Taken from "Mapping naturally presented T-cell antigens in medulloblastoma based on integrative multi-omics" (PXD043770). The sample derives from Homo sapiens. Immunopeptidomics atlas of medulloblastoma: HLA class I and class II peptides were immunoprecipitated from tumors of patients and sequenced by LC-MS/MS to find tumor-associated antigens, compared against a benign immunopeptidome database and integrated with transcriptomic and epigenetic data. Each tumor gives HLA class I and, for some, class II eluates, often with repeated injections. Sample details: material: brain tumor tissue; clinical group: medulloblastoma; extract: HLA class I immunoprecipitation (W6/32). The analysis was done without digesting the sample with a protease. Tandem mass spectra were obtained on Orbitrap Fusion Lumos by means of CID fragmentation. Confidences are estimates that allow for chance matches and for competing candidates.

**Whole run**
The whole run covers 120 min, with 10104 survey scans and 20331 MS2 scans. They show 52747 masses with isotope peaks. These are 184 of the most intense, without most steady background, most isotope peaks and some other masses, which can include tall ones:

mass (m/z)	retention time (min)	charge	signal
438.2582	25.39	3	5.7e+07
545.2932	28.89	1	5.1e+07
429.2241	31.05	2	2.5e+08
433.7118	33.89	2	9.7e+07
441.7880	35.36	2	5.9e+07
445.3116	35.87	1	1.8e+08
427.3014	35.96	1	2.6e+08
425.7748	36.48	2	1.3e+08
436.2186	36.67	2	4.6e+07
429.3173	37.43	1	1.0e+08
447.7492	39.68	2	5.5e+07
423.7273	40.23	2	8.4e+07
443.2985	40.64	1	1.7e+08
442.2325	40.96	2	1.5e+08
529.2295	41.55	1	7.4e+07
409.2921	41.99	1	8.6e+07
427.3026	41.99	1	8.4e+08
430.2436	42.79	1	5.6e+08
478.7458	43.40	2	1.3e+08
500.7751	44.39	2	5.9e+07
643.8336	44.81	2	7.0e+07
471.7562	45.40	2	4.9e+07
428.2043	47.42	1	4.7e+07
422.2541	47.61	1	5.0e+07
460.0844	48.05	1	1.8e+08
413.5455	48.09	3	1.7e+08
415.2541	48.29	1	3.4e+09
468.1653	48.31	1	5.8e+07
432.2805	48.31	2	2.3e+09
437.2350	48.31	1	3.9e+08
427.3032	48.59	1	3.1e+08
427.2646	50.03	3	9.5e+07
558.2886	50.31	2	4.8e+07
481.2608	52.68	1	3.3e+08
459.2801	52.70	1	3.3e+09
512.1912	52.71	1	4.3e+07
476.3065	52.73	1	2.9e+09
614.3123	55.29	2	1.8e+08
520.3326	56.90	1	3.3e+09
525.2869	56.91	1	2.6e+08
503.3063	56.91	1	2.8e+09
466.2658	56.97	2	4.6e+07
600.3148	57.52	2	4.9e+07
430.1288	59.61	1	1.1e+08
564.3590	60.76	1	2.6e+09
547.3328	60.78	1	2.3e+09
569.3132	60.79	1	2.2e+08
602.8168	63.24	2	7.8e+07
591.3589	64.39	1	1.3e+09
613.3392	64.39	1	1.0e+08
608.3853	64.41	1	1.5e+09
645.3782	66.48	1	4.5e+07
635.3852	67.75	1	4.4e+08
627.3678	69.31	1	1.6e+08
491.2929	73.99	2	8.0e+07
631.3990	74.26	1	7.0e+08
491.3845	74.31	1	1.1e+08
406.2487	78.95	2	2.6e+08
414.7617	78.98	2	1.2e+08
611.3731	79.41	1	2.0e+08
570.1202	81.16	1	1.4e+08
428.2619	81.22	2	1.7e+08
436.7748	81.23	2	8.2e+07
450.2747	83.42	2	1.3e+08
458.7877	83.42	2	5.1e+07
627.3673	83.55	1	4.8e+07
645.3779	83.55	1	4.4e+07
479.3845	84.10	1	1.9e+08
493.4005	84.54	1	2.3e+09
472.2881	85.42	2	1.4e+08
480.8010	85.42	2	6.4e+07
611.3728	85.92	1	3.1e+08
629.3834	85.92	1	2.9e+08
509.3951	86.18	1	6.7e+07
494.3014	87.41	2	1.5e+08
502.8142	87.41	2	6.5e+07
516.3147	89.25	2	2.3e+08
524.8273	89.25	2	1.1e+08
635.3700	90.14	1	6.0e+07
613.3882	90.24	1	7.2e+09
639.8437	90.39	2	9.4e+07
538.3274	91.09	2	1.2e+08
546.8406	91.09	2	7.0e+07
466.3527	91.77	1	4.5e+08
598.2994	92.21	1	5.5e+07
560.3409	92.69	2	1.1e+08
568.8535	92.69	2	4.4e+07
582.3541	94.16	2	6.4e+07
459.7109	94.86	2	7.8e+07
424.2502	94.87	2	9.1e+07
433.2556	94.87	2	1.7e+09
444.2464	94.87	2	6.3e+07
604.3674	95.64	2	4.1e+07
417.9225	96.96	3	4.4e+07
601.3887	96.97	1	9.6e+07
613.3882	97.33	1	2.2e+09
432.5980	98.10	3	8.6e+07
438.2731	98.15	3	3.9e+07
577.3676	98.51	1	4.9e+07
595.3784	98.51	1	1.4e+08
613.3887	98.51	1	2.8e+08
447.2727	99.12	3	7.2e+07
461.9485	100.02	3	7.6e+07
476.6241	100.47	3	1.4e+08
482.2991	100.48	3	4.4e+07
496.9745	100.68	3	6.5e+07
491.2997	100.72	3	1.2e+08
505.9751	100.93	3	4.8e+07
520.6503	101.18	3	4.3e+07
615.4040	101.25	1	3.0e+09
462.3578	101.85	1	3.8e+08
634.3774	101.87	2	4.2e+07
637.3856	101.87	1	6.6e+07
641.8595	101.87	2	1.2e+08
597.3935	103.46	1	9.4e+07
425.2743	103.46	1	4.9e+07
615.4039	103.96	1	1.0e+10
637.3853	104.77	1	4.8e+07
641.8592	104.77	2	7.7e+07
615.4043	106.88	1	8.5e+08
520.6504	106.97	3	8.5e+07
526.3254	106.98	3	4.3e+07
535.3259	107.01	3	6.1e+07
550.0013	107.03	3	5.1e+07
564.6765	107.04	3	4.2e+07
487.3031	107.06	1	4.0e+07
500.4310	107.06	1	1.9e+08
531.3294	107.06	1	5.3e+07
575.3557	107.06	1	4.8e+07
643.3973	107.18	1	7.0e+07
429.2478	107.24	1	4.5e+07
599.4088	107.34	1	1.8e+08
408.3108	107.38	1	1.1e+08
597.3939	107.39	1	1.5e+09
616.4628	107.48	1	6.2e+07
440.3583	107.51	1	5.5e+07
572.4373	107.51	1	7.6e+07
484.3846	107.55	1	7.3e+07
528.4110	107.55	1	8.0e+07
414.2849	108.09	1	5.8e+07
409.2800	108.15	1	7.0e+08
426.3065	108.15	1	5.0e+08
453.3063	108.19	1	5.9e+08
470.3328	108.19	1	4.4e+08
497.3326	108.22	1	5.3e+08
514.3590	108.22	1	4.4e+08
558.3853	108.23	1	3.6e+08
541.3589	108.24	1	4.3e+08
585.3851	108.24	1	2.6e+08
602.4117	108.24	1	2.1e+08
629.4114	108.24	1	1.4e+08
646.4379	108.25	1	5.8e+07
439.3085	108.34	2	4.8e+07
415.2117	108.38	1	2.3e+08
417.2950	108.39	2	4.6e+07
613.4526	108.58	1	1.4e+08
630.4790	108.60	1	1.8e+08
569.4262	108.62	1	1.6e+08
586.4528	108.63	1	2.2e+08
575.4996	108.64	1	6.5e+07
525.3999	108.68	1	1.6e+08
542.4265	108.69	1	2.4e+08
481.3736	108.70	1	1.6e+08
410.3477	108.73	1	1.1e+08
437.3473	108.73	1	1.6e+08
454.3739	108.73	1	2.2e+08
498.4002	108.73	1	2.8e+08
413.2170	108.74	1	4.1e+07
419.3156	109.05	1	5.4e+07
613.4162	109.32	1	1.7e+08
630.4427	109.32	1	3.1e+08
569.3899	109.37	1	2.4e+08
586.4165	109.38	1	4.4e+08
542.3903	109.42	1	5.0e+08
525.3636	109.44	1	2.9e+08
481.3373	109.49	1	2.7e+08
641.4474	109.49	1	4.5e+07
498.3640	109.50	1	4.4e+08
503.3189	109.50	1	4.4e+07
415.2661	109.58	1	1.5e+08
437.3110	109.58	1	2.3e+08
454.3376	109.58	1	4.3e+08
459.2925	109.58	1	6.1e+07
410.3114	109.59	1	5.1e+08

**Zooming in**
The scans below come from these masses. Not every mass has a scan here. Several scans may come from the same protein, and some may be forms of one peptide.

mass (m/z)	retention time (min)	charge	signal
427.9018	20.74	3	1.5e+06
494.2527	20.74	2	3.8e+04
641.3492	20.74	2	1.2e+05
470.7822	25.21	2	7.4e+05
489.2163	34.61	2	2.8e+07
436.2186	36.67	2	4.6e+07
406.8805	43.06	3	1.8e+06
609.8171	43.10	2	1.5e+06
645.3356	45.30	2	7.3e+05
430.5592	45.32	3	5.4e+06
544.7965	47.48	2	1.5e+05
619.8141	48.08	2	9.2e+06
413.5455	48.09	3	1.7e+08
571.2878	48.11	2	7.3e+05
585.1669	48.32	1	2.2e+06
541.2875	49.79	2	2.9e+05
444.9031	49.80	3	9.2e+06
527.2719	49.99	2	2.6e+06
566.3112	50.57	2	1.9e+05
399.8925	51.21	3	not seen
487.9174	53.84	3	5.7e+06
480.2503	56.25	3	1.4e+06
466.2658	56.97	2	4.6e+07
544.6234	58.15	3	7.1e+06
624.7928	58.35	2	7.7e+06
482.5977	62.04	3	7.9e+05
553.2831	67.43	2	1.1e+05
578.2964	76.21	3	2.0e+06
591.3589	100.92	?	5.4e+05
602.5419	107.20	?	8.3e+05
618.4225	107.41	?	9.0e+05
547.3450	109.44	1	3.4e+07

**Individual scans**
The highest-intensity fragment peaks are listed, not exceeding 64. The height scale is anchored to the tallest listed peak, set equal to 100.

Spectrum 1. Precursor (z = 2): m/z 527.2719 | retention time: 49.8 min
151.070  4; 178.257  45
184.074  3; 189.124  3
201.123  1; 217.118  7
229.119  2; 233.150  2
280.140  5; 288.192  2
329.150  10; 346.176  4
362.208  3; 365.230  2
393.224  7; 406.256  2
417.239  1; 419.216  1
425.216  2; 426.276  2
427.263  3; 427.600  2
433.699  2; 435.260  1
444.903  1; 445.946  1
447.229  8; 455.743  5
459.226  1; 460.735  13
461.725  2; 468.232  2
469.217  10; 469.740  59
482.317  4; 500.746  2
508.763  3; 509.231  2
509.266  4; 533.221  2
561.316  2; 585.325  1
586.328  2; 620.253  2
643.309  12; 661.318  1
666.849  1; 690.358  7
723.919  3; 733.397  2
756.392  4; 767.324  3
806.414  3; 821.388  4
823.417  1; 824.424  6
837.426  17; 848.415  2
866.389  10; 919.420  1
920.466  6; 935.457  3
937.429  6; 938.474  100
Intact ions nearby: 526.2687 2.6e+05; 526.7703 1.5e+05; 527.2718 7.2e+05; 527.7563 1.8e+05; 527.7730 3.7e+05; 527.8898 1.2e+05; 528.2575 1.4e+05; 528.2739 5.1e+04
Identified fragments: 217.118 = y2, 280.140 = b3, 346.176 = y3-H2O, 365.230 = a4, 393.224 = b4, 419.216 = b8++, 447.229 = y8-H2O++, 460.735 = b9-H2O++, 469.740 = b9++, 561.316 = b6, 643.309 = y6-H2O, 661.318 = y6, 690.358 = b7, 756.392 = y7-H2O, 837.426 = b8, 920.466 = b9-H2O, 938.474 = b9
Candidate: AAHLPAEFTP
P(correct): 0.99
From: Hemoglobin subunit alpha (HBA1, P69905) (or a close relative)

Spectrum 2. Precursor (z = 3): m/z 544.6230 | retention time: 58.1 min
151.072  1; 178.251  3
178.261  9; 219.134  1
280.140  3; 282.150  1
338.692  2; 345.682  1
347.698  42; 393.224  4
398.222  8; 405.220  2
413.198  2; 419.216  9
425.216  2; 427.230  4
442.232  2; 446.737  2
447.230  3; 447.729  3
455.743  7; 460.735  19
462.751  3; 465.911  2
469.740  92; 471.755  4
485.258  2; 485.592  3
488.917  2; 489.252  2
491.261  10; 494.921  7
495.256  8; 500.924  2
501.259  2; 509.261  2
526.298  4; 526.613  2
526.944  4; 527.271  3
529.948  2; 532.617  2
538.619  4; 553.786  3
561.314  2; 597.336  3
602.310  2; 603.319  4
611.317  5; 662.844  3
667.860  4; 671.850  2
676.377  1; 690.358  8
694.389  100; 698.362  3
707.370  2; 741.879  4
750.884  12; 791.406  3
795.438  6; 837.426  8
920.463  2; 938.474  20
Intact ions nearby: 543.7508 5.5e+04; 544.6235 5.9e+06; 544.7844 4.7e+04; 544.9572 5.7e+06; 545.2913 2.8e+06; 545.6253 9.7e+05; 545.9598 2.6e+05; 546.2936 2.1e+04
Compared with scan 1, the neutral mass is about 578.32 Da heavier. The peaks in common include scan 1's b3, b4, b6, b7, b8, b8++, b9 and b9++. Shifted by that mass: scan 1's y2 to 795.438 (y8 here).
Identified fragments: 219.134 = y2, 280.140 = b3, 338.692 = y7-H2O++, 345.682 = b7++, 347.698 = y7++, 393.224 = b4, 398.222 = y8++, 419.216 = b8++, 427.230 = y4, 460.735 = b9-H2O++, 462.751 = y9-H2O++, 469.740 = b9++, 471.755 = y9++, 509.261 = b10-H2O++, 526.298 = y5, 527.271 = y10-H2O++, 538.619 = precursor-H2O+++, 553.786 = b11++, 561.314 = b6, 597.336 = y6, 603.319 = b12++, 611.317 = y12-H2O++, 662.844 = b13-H2O++, 667.860 = y13-H2O++, 671.850 = b13++, 676.377 = y7-H2O, 690.358 = b7, 694.389 = y7, 698.362 = b14-H2O++, 707.370 = b14++, 741.879 = b15-H2O++, 750.884 = b15++, 795.438 = y8, 837.426 = b8, 920.463 = b9-H2O, 938.474 = b9
Candidate: AAHLPAEFTPAVHASL
P(correct): 0.99
From: Hemoglobin subunit alpha (HBA1, P69905) (or a close relative)

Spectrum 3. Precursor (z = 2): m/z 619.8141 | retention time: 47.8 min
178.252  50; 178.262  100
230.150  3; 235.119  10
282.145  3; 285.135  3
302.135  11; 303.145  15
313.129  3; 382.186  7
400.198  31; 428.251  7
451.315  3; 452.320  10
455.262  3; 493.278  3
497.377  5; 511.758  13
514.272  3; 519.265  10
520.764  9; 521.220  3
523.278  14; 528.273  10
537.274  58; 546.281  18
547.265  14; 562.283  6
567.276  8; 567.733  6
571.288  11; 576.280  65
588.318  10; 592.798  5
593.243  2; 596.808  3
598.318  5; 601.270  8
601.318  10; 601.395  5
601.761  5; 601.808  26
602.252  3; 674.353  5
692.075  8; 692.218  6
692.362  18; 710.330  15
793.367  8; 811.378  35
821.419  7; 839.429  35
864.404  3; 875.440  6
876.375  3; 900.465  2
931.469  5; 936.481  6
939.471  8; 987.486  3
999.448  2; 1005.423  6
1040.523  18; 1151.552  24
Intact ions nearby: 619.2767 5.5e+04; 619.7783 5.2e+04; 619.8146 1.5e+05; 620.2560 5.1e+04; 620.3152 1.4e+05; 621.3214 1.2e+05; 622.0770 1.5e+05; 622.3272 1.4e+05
Identified fragments: 230.150 = TK internal, 235.119 = PH internal, 282.145 = b3-H2O, 285.135 = y2-H2O, 303.145 = y2, 382.186 = y3-H2O, 400.198 = y3, 428.251 = b4, 511.758 = y8-H2O++, 520.764 = y8++, 528.273 = b9-H2O++, 537.274 = b9++, 547.265 = y4, 562.283 = y9-H2O++, 571.288 = y9++, 674.353 = b6-H2O, 692.362 = b6, 710.330 = y5, 793.367 = y6-H2O, 811.378 = y6, 821.419 = b7-H2O, 839.429 = b7, 936.481 = b8, 939.471 = y7, 1040.523 = y8
Candidate: PTTKTYFPHF
P(correct): 0.99
From: Hemoglobin subunit alpha (HBA1, P69905) (or a close relative)

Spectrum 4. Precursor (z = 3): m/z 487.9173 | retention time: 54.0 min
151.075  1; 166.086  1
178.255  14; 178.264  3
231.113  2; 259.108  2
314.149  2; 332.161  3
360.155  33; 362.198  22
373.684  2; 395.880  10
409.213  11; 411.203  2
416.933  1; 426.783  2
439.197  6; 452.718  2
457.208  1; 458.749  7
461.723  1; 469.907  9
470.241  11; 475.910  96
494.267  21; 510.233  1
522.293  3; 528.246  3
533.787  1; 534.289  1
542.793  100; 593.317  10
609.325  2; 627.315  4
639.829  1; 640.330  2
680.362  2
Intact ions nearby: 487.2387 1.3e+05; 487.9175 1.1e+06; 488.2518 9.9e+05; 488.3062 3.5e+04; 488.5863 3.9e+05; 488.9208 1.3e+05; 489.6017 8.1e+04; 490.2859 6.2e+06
Identified fragments: 166.086 = y1, 259.108 = b2-H2O, 360.155 = b3-H2O, 362.198 = y10+++, 395.880 = y11+++, 409.213 = y3, 457.208 = b4-H2O, 458.749 = y8++, 461.723 = b9-H2O++, 494.267 = y9++, 522.293 = y4, 528.246 = b5-H2O, 533.787 = y10-H2O++, 534.289 = y10-H2O++ isotope, 542.793 = y10++, 593.317 = y11++, 609.325 = y5, 627.315 = b6-H2O, 639.829 = b12-H2O++, 640.330 = b12-H2O++ isotope, 680.362 = y6
Candidate: EFTPAVHASLDKF
P(correct): 0.99
From: Hemoglobin subunit alpha (HBA1, P69905) (or a close relative)

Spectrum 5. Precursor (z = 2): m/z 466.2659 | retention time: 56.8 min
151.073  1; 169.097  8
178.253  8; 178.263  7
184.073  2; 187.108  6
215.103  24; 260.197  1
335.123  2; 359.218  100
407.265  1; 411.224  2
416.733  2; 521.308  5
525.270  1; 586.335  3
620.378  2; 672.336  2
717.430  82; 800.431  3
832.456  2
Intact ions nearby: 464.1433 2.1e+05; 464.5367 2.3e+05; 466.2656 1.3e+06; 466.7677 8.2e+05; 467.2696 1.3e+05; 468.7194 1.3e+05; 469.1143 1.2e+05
Identified fragments: 187.108 = a2, 215.103 = b2, 260.197 = y2, 359.218 = y6++, 407.265 = y3, 411.224 = b4, 416.733 = y7++, 521.308 = y4, 525.270 = b5, 586.335 = PVNFK internal, 620.378 = y5, 672.336 = b6, 717.430 = y6, 800.431 = b7, 832.456 = y7
Candidate: VDPVNFKL
P(correct): 0.99
From: Hemoglobin subunit alpha (HBA1, P69905) (or a close relative)

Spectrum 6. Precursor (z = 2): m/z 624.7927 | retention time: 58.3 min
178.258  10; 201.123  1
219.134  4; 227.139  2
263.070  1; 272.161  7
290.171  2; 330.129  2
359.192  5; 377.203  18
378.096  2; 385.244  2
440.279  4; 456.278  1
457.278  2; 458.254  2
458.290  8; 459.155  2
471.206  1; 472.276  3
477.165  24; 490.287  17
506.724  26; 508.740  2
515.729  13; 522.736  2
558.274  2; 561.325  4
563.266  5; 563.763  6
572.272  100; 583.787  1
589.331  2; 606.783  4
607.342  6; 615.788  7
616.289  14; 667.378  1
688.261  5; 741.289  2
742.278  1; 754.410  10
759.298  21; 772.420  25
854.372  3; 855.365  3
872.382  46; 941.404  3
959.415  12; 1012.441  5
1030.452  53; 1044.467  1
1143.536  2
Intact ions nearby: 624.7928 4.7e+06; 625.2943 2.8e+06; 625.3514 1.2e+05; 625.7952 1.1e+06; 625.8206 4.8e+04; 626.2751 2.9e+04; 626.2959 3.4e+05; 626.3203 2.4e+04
Identified fragments: 201.123 = y2-H2O, 219.134 = y2, 263.070 = DM[Oxidation] internal, 272.161 = y3-H2O, 290.171 = y3, 330.129 = b3, 359.192 = y4-H2O, 377.203 = y4, 378.096 = DDM[Oxidation] internal, 385.244 = LSAL internal, 459.155 = b4-H2O, 472.276 = y5-H2O, 477.165 = b4, 490.287 = y5, 561.325 = y6, 615.788 = precursor-H2O++, 688.261 = b6, 741.289 = b7-H2O, 742.278 = b7-NH3, 754.410 = y8-H2O, 759.298 = b7, 772.420 = y8, 854.372 = b8-H2O, 872.382 = b8, 941.404 = b9-H2O, 959.415 = b9, 1012.441 = b10-H2O, 1030.452 = b10, 1143.536 = b11
Candidate: VDDM[Oxidation]PNALSALS
P(correct): 0.99
From: Hemoglobin subunit alpha (HBA1, P69905) (or a close relative)

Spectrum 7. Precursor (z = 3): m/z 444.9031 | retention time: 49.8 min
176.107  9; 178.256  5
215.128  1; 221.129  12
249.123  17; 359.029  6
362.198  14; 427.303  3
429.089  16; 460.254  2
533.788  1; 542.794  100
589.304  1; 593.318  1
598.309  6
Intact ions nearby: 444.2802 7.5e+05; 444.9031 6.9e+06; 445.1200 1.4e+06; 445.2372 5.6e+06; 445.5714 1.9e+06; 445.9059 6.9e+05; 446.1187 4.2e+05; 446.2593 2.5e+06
Relative to scan 4, the neutral mass is about 129.04 Da lighter. Shared peaks include scan 4's y10++, y10+++ and y11++.
Identified fragments: 221.129 = a2, 249.123 = b2, 362.198 = y10+++, 533.788 = y10-H2O++, 542.794 = y10++, 593.318 = y11++
Candidate: FTPAVHASLDKF
P(correct): 0.60
From: Hemoglobin subunit alpha (HBA1, P69905) (or a close relative), if the peptide is right

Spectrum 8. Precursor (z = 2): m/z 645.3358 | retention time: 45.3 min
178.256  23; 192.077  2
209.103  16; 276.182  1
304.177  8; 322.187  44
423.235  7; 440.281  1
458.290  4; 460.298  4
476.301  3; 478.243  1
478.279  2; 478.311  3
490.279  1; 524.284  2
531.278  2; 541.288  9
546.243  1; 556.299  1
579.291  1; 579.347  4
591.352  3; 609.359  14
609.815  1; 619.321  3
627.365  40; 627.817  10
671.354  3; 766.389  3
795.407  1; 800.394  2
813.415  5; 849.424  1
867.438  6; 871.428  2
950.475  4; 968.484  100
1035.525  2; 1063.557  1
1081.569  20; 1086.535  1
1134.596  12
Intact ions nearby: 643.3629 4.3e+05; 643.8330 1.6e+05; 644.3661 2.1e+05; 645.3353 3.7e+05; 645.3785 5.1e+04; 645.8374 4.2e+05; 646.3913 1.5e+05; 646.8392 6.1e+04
Identified fragments: 209.103 = b2, 304.177 = b3-H2O, 322.187 = b3, 423.235 = y4, 490.279 = b5, 524.284 = y5, 541.288 = y10++, 609.815 = y11++, 619.321 = b6, 671.354 = y6, 766.389 = b7, 800.394 = y7, 849.424 = b8-H2O, 867.438 = b8, 871.428 = y8, 950.475 = y9-H2O, 968.484 = y9, 1035.525 = b10, 1063.557 = y10-H2O, 1081.569 = y10, 1134.596 = b11
Candidate: AHLPAEFTPAVH
P(correct): 0.99
From: Hemoglobin subunit alpha (HBA1, P69905) (or a close relative)

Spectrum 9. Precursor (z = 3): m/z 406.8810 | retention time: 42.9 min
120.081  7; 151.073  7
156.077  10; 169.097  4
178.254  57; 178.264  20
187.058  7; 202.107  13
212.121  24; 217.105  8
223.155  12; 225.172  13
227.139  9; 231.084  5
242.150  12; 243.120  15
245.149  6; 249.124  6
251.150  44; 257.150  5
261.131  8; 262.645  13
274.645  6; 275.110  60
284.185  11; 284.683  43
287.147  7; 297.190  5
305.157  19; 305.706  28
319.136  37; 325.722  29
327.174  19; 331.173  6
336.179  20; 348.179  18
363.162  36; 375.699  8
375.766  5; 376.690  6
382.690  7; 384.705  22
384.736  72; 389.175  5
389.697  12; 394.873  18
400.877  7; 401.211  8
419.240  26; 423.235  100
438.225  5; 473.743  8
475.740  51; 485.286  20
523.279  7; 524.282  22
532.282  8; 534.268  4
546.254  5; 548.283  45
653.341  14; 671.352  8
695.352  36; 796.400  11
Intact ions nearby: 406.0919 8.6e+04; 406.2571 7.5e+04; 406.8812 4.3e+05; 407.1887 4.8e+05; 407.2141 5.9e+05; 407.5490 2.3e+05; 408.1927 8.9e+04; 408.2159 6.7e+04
Relative to scan 8, this peptide measures about 71.04 Da lighter. The peaks in common include scan 8's y4, y5 and y6. Shifted by that mass: scan 8's b3 to 251.150 (b2 here), b5 to 419.240 (b4 here), b6 to 548.283 (b5 here), b7 to 695.352 (b6 here), b8 to 796.400 (b7 here).
Identified fragments: 120.081 = F immonium, 156.077 = y1, 169.097 = PA internal, 212.121 = y4++, 223.155 = a2, 249.124 = FT internal, 251.150 = b2, 262.645 = y5++, 274.645 = b5++, 327.174 = y6-H2O++, 336.179 = y6++, 348.179 = b6++, 389.697 = b7-H2O++, 400.877 = precursor-H2O+++, 401.211 = precursor-H2O+++ isotope, 419.240 = b4, 423.235 = y4, 438.225 = b8-H2O++, 473.743 = b9-H2O++, 475.740 = y9-H2O++, 523.279 = b10-H2O++, 524.282 = y5, 532.282 = b10++, 546.254 = PAEFT internal, 548.283 = b5, 653.341 = y6-H2O, 671.352 = y6, 695.352 = b6, 796.400 = b7
Candidate: HLPAEFTPAVH
P(correct): 0.99
From: Hemoglobin subunit alpha (HBA1, P69905) (or a close relative)

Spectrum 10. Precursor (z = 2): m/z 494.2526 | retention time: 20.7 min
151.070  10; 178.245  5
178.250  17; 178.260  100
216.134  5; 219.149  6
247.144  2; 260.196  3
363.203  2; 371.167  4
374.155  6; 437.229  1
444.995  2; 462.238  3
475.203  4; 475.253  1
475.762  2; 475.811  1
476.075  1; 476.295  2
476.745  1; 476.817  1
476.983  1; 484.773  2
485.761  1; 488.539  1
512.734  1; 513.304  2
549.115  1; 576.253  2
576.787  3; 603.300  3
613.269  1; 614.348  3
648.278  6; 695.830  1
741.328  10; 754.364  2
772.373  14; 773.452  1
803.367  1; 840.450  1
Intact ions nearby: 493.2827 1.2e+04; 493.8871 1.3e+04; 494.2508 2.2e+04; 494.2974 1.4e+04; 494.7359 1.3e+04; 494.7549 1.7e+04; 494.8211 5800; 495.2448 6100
Identified fragments: 216.134 = b2, 374.155 = y3, 475.203 = y4, 513.304 = b5, 576.253 = y5, 614.348 = b6, 754.364 = y7-H2O, 772.373 = y7, 840.450 = b8
Candidate: SKPVTTPEE
P(correct): 0.95
From: 60 kDa heat shock protein, mitochondrial (HSPD1, P10809)

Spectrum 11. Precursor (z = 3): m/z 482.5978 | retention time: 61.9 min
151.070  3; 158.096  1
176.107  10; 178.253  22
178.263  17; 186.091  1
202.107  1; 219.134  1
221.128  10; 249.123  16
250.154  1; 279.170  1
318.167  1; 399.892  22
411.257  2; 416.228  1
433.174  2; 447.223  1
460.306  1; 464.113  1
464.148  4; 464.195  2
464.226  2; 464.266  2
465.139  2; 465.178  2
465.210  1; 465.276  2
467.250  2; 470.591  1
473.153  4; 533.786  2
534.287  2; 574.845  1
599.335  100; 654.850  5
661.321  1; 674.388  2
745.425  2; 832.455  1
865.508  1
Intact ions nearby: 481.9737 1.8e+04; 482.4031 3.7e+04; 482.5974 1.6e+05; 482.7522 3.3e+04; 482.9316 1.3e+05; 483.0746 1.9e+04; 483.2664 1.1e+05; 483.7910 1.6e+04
Identified fragments: 221.128 = a2, 249.123 = b2, 279.170 = y2, 318.167 = b6-H2O++, 399.892 = y11+++, 599.335 = y11++
Candidate: FTPAVHASLDKFL
P(correct): 0.60
From: Hemoglobin subunit alpha (HBA1, P69905) (or a close relative), if the peptide is right

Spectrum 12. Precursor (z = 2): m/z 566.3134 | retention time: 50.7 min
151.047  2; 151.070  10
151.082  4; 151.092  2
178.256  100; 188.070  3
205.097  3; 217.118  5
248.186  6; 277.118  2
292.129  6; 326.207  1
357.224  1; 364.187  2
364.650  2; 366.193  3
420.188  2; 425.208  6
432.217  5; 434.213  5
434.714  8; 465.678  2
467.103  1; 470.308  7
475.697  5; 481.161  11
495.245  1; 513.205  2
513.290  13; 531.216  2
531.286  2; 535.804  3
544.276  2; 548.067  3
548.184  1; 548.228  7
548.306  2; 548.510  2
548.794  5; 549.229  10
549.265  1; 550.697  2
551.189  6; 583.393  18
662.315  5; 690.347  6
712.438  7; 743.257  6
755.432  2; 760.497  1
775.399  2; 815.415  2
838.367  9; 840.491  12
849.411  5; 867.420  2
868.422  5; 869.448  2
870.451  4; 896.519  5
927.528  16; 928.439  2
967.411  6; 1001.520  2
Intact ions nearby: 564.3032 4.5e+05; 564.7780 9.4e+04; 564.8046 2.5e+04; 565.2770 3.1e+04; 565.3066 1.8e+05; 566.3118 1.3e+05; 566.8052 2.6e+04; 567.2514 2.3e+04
Identified fragments: 205.097 = y1, 292.129 = y2, 357.224 = b3, 420.188 = y3, 470.308 = b4, 531.216 = y4-H2O, 549.229 = y4, 583.393 = b5, 662.315 = y5, 712.438 = b6, 775.399 = y6, 840.491 = b7, 927.528 = b8
Candidate: RTVIIEQSW
P(correct): 0.99
From: 60 kDa heat shock protein, mitochondrial (HSPD1, P10809)

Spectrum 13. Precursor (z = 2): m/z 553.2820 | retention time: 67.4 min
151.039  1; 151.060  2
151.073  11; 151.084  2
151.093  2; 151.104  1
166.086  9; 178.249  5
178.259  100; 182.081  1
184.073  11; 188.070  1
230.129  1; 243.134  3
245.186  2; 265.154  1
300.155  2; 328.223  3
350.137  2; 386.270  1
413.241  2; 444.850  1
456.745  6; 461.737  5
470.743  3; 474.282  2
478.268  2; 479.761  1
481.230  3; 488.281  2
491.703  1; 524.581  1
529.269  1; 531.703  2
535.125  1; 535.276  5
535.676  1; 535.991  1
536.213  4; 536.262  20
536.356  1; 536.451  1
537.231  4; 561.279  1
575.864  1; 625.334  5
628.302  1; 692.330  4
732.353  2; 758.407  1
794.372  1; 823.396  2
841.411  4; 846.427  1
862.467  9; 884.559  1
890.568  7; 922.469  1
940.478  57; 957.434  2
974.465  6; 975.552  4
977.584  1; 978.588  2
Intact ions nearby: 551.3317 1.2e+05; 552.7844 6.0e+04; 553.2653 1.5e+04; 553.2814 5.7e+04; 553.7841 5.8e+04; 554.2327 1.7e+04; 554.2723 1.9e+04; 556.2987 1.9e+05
Identified fragments: 166.086 = y1, 265.154 = y2, 461.737 = b8-H2O++, 470.743 = b8++, 478.268 = b4, 481.230 = y4, 625.334 = b5, 628.302 = y5, 823.396 = b7-H2O, 841.411 = b7, 922.469 = b8-H2O, 940.478 = b8
Candidate: KTFTFDTVF
P(correct): 0.95
From: Kinesin-like protein KIF3A (KIF3A, Q9Y496)

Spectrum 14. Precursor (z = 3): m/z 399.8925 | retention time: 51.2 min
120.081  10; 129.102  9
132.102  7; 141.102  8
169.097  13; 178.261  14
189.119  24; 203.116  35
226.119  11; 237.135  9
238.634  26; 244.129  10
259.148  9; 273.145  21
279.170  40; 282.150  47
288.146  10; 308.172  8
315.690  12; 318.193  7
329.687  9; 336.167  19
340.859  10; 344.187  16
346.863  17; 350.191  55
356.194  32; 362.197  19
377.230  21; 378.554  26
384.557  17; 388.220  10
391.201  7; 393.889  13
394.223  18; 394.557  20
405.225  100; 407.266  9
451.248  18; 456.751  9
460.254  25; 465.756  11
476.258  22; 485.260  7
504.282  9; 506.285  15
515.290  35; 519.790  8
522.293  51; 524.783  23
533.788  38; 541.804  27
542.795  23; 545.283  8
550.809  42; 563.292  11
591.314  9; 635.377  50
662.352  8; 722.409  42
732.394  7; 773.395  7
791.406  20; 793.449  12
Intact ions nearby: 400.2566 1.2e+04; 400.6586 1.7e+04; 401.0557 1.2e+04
Identified fragments: 120.081 = F immonium, 132.102 = y1, 141.102 = a2, 169.097 = b2, 203.116 = b4++, 237.135 = VH internal, 238.634 = b5++, 244.129 = DK internal, 273.145 = b6-H2O++, 279.170 = y2, 282.150 = b6++, 308.172 = AVH internal, 318.193 = y5++, 329.687 = b7-H2O++, 377.230 = a4, 388.220 = y7-H2O++, 391.201 = DKF internal, 393.889 = precursor-H2O+++, 394.223 = precursor-H2O+++ isotope, 394.557 = precursor-H2O+++ 2nd isotope, 405.225 = b4, 407.266 = y3, 451.248 = b9-H2O++, 456.751 = y8-H2O++, 460.254 = b9++, 465.756 = y8++, 476.258 = b5, 504.282 = y4-H2O, 506.285 = y9-H2O++, 515.290 = y9++, 522.293 = y4, 524.783 = b10-H2O++, 533.788 = b10++, 541.804 = y10-H2O++, 545.283 = b6-H2O, 550.809 = y10++, 563.292 = b6, 635.377 = y5, 722.409 = y6, 773.395 = b8-H2O, 791.406 = b8, 793.449 = y7
Candidate: PAVHASLDKFL
P(correct): 0.99
From: Hemoglobin subunit alpha (HBA1, P69905) (or a close relative)

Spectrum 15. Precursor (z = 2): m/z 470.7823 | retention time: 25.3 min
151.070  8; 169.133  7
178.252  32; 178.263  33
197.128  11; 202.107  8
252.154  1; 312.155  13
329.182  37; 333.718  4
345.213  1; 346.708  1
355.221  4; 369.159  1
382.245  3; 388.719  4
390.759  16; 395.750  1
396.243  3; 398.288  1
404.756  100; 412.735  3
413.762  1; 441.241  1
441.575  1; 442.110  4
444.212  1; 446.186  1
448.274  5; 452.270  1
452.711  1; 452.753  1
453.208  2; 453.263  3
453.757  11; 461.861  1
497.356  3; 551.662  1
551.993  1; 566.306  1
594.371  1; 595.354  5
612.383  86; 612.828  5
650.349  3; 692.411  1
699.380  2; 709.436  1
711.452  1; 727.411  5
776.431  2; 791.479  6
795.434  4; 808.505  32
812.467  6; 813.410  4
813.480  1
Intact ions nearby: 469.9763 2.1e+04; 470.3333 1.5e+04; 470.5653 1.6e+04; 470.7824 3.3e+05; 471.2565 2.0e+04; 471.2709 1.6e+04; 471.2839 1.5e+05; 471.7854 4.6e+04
Identified fragments: 169.133 = PV-CO internal, 197.128 = PV internal, 312.155 = y3-NH3, 329.182 = y3, 346.708 = b6-NH3++, 355.221 = b6++, 395.750 = b7-H2O++, 396.243 = b7-NH3++, 398.288 = b3, 404.756 = b7++, 444.212 = y4, 497.356 = b4, 594.371 = b5-H2O, 595.354 = b5-NH3, 612.383 = b5, 692.411 = b6-NH3, 699.380 = y6, 709.436 = b6, 791.479 = b7-NH3, 795.434 = y7-NH3, 808.505 = b7, 812.467 = y7
Candidate: KLRVDPVN
P(correct): 0.99
From: Hemoglobin subunit alpha (HBA1, P69905) (or a close relative)

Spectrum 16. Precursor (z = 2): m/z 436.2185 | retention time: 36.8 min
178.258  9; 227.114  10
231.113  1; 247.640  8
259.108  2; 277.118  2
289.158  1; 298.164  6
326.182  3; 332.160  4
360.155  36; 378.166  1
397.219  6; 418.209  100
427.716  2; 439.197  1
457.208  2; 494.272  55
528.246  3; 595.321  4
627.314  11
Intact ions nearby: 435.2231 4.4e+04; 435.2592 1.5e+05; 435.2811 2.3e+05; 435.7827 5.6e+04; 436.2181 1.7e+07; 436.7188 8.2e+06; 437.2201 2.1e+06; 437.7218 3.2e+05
Identified fragments: 227.114 = y2, 247.640 = y5++, 259.108 = b2-H2O, 277.118 = b2, 289.158 = y6-H2O++, 298.164 = y6++, 326.182 = y3, 360.155 = b3-H2O, 378.166 = b3, 397.219 = y4, 457.208 = b4-H2O, 494.272 = y5, 528.246 = b5-H2O, 595.321 = y6, 627.314 = b6-H2O
Candidate: EFTPAVHA
P(correct): 0.95
From: Hemoglobin subunit alpha (HBA1, P69905) (or a close relative)

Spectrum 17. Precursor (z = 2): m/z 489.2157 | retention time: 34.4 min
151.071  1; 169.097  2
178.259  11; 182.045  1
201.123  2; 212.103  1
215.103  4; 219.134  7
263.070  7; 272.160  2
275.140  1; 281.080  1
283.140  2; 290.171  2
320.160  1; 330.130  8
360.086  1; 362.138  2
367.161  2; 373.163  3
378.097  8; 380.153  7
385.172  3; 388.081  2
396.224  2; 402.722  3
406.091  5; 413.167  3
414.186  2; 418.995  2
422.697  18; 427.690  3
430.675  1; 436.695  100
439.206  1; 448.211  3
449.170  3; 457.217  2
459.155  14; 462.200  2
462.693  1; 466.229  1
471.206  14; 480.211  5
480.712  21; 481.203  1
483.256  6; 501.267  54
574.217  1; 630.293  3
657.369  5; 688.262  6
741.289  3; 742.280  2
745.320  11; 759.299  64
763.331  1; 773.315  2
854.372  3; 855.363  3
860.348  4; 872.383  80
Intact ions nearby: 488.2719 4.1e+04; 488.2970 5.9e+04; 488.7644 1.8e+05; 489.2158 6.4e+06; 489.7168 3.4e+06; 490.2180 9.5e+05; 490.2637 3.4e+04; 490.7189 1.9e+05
Compared with scan 6, the neutral mass is about 271.15 Da lighter. Recurring here: that scan's b3, b6, b7, b8, y2 and y3. Moved by the same mass: scan 6's y8 to 501.267 (y5 here).
Identified fragments: 201.123 = y2-H2O, 212.103 = PN internal, 215.103 = b2, 219.134 = y2, 263.070 = DM[Oxidation] internal, 272.160 = y3-H2O, 283.140 = PNA internal, 290.171 = y3, 330.130 = b3, 378.097 = DDM[Oxidation] internal, 396.224 = PNAL internal, 413.167 = b4-CH4SO, 457.217 = precursor-CH4SO++, 459.155 = b4-H2O, 480.211 = precursor-H2O++, 483.256 = y5-H2O, 501.267 = y5, 574.217 = b5, 630.293 = y6-H2O, 688.262 = b6, 741.289 = b7-H2O, 745.320 = y7-H2O, 759.299 = b7, 763.331 = y7, 854.372 = b8-H2O, 855.363 = b8-NH3, 860.348 = y8-H2O, 872.383 = b8
Candidate: VDDM[Oxidation]PNALS
P(correct): 0.99
From: Hemoglobin subunit alpha (HBA1, P69905) (or a close relative)

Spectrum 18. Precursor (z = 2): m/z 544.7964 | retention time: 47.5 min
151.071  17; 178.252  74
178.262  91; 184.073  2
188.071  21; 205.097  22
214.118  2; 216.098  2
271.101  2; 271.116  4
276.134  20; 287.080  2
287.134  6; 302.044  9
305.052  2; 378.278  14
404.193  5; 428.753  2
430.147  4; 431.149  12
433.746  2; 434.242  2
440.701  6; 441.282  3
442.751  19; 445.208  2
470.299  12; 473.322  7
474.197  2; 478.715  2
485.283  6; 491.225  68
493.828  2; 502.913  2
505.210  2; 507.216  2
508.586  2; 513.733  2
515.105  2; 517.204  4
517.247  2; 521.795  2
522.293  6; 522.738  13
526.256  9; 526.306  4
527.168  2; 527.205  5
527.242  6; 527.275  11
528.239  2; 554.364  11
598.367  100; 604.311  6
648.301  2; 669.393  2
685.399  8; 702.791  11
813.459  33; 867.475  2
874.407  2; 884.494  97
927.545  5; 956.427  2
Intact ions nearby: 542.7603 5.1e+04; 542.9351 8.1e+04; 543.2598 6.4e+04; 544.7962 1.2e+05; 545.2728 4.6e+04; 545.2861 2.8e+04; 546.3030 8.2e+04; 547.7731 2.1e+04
Identified fragments: 205.097 = y1, 216.098 = SQ internal, 276.134 = y2, 287.134 = SQA internal, 404.193 = y3, 433.746 = b8-H2O++, 434.242 = b8-NH3++, 442.751 = b8++, 474.197 = y4-NH3, 485.283 = b4, 491.225 = y4, 598.367 = b5, 604.311 = y5, 685.399 = b6, 813.459 = b7, 867.475 = b8-NH3, 884.494 = b8
Candidate: RSQLISQAW
P(correct): 0.99
From: Gamma-tubulin complex component 6 (TUBGCP6, Q96RT7)
Likely interfering peptide: KVNVIDNTW, charge 2, m/z 544.79; its peaks: 441.282 = b4, 554.364 = b5, 648.301 = y5, 669.393 = b6

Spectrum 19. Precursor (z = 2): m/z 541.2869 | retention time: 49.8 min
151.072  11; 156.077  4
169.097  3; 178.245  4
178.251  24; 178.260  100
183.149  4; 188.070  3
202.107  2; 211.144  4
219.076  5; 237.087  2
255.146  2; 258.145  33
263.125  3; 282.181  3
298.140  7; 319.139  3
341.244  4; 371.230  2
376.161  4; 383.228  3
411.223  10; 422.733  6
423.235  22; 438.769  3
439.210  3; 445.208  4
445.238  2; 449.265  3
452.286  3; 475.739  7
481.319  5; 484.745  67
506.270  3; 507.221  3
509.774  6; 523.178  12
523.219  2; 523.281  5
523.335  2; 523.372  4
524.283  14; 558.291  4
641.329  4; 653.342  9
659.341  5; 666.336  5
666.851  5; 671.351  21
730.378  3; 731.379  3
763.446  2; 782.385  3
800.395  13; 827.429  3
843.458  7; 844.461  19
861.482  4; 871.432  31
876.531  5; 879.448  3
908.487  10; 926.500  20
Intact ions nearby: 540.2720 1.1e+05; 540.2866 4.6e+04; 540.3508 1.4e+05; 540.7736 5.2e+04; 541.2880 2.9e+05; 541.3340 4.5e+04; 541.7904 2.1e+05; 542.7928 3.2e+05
Against scan 9, the neutral mass is about 137.06 Da lighter. Recurring here: that scan's y1, y4, y5 and y6. Shifted by that mass: that scan's b4 to 282.181 (b3 here), b5 to 411.223 (b4 here), b6 to 558.291 (b5 here), b7 to 659.341 (b6 here).
Identified fragments: 156.077 = y1, 169.097 = PA internal, 183.149 = a2, 211.144 = b2, 255.146 = y2, 282.181 = b3, 298.140 = PAE internal, 383.228 = a4, 411.223 = b4, 423.235 = y4, 445.208 = PAEF internal, 475.739 = y9-H2O++, 484.745 = y9++, 506.270 = y5-H2O, 524.283 = y5, 558.291 = b5, 641.329 = b6-H2O, 653.342 = y6-H2O, 659.341 = b6, 671.351 = y6, 782.385 = y7-H2O, 800.395 = y7, 827.429 = b8, 871.432 = y8, 908.487 = b9-H2O, 926.500 = b9
Candidate: LPAEFTPAVH
P(correct): 0.99
From: Hemoglobin subunit alpha (HBA1, P69905) (or a close relative)

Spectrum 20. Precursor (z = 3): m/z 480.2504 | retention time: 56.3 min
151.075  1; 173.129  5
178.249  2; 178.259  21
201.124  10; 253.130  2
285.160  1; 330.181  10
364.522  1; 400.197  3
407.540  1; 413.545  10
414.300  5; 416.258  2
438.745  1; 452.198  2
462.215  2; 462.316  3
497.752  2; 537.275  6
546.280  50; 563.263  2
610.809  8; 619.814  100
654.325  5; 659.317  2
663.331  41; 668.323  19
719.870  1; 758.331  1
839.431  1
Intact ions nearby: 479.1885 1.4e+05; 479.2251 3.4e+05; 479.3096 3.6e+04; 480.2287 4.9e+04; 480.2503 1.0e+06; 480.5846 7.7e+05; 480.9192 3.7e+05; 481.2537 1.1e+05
Identified fragments: 173.129 = a2, 201.124 = b2, 253.130 = y2, 330.181 = b3-H2O, 364.522 = y9+++, 400.197 = y3, 413.545 = y10+++, 438.745 = b8++, 497.752 = y8++, 537.275 = y9-H2O++, 546.280 = y9++, 563.263 = y4, 610.809 = y10-H2O++, 619.814 = y10++, 654.325 = y11-H2O++, 663.331 = y11++, 719.870 = precursor++
Candidate: LSFPTTKTYFPH
P(correct): 0.99
From: Hemoglobin subunit alpha (HBA1, P69905) (or a close relative)

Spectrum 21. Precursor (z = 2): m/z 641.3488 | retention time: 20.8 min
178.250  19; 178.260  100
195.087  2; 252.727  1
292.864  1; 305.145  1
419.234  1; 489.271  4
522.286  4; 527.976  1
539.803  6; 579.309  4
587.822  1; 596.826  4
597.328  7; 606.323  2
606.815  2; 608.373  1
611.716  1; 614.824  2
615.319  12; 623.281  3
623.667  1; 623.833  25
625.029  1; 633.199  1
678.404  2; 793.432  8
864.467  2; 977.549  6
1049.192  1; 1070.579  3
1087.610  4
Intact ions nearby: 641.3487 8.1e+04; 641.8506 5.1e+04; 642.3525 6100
Identified fragments: 195.087 = b2, 305.145 = y3, 489.271 = y5, 539.803 = b11++, 587.822 = b12-H2O++, 596.826 = b12++, 678.404 = b7, 793.432 = b8, 864.467 = b9, 977.549 = b10, 1070.579 = y11-NH3, 1087.610 = y11
Candidate: GHGKKVADALTNA
P(correct): 0.99
From: Hemoglobin subunit alpha (HBA1, P69905) (or a close relative)

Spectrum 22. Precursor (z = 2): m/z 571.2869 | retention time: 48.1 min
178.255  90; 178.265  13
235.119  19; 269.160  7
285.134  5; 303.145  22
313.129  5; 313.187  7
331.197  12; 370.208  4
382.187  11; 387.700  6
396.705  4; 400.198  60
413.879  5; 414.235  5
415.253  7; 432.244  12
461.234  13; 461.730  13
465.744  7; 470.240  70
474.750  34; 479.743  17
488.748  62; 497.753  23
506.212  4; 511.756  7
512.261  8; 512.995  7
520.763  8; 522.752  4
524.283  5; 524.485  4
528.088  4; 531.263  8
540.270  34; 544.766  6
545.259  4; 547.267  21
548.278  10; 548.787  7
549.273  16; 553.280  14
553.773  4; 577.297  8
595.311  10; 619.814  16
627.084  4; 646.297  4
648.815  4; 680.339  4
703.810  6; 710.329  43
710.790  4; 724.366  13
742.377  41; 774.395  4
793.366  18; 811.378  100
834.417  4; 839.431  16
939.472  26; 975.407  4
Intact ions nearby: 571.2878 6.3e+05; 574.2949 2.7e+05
Relative to scan 3, this peptide measures about 97.05 Da lighter. Recurring here: scan 3's y2, y3, y4, y5, y6, y7 and y8++. Shifted by that mass, divided by the ion's charge: scan 3's b4 to 331.197 (b3 here), b6 to 595.311 (b5 here), b7 to 742.377 (b6 here), b8 to 839.431 (b7 here), b9++ to 488.748 (b8++ here).
Identified fragments: 235.119 = PH internal, 285.134 = y2-H2O, 303.145 = y2, 313.187 = b3-H2O, 331.197 = b3, 382.187 = y3-H2O, 400.198 = y3, 414.235 = b4-H2O, 432.244 = b4, 461.234 = y7-H2O++, 461.730 = y7-NH3++, 470.240 = y7++, 479.743 = b8-H2O++, 488.748 = b8++, 511.756 = y8-H2O++, 512.261 = y8-H2O++ isotope, 520.763 = y8++, 547.267 = y4, 577.297 = b5-H2O, 595.311 = b5, 710.329 = y5, 724.366 = b6-H2O, 742.377 = b6, 793.366 = y6-H2O, 811.378 = y6, 839.431 = b7, 939.472 = y7
Candidate: TTKTYFPHF
P(correct): 0.99
From: Hemoglobin subunit alpha (HBA1, P69905) (or a close relative)

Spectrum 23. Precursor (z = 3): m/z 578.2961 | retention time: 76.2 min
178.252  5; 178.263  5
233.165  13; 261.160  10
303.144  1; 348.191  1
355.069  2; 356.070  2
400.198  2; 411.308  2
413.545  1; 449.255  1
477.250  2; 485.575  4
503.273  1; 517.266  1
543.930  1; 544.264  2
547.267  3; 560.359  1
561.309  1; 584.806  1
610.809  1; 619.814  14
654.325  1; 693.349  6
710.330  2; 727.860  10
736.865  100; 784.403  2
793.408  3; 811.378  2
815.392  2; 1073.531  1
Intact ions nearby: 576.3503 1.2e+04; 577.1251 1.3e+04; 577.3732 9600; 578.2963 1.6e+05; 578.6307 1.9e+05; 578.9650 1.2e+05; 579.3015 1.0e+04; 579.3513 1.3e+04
Compared with scan 3, the neutral mass is about 494.25 Da heavier. The peaks in common include scan 3's y2, y3, y4, y5 and y6. Shifted by that mass, divided by the ion's charge: scan 3's b9++ to 784.403 (b13++ here).
Identified fragments: 233.165 = a2, 261.160 = b2, 303.144 = y2, 348.191 = b3, 400.198 = y3, 477.250 = b4-H2O, 503.273 = b9-H2O++, 547.267 = y4, 584.806 = b10-H2O++, 610.809 = y10-H2O++, 619.814 = y10++, 710.330 = y5, 727.860 = y12-H2O++, 736.865 = y12++, 784.403 = b13++, 793.408 = y13++, 811.378 = y6
Candidate: FLSFPTTKTYFPHF
P(correct): 0.99
From: Hemoglobin subunit alpha (HBA1, P69905) (or a close relative)

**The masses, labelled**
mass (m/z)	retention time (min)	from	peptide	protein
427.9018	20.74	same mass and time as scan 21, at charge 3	GHGKKVADALTNA	HBA1 (or a close relative)
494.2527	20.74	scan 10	SKPVTTPEE	HSPD1
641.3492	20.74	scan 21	GHGKKVADALTNA	HBA1 (or a close relative)
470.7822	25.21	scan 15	KLRVDPVN	HBA1 (or a close relative)
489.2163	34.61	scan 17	VDDM[Oxidation]PNALS	HBA1 (or a close relative)
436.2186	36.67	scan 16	EFTPAVHA	HBA1 (or a close relative)
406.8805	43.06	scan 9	HLPAEFTPAVH	HBA1 (or a close relative)
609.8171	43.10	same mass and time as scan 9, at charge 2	HLPAEFTPAVH	HBA1 (or a close relative)
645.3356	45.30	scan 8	AHLPAEFTPAVH	HBA1 (or a close relative)
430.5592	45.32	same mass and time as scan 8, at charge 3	AHLPAEFTPAVH	HBA1 (or a close relative)
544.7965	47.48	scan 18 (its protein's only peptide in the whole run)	RSQLISQAW	TUBGCP6 (rests on one peptide)
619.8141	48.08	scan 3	PTTKTYFPHF	HBA1 (or a close relative)
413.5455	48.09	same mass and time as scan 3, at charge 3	PTTKTYFPHF	HBA1 (or a close relative)
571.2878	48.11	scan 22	TTKTYFPHF	HBA1 (or a close relative)
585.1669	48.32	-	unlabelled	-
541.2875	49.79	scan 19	LPAEFTPAVH	HBA1 (or a close relative)
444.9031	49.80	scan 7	FTPAVHASLDKF (uncertain)	HBA1 (or a close relative), if the peptide is right
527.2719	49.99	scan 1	AAHLPAEFTP	HBA1 (or a close relative)
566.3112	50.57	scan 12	RTVIIEQSW	HSPD1
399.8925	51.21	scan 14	PAVHASLDKFL	HBA1 (or a close relative)
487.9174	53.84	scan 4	EFTPAVHASLDKF	HBA1 (or a close relative)
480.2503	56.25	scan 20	LSFPTTKTYFPH	HBA1 (or a close relative)
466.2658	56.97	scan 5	VDPVNFKL	HBA1 (or a close relative)
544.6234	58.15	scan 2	AAHLPAEFTPAVHASL	HBA1 (or a close relative)
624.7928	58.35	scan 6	VDDM[Oxidation]PNALSALS	HBA1 (or a close relative)
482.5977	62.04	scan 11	FTPAVHASLDKFL (uncertain)	HBA1 (or a close relative), if the peptide is right
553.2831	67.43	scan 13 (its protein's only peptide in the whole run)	KTFTFDTVF	KIF3A (rests on one peptide)
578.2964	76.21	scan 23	FLSFPTTKTYFPHF	HBA1 (or a close relative)
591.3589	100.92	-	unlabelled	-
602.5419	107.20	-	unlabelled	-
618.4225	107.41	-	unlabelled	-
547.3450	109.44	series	likely an ethoxylated polymer, in a series with steps of C2H4O	-

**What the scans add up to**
- Scans 1, 2, 3, 4, 5, 6, 8, 9, 14, 15, 16, 17, 19, 20, 21, 22 and 23: 17 peptides of Hemoglobin subunit alpha (HBA1, P69905). These scans cover residues 34-47, 58-70, 74-85, 91-101 and 111-130 of its 142 residues. 1 of the peptides could also come from a close relative. Scans 7 and 11 may belong here too.
- Scans 10 and 12: 2 peptides of 60 kDa heat shock protein, mitochondrial (HSPD1, P10809). These scans cover residues 60-68 and 159-167 of its 573 residues.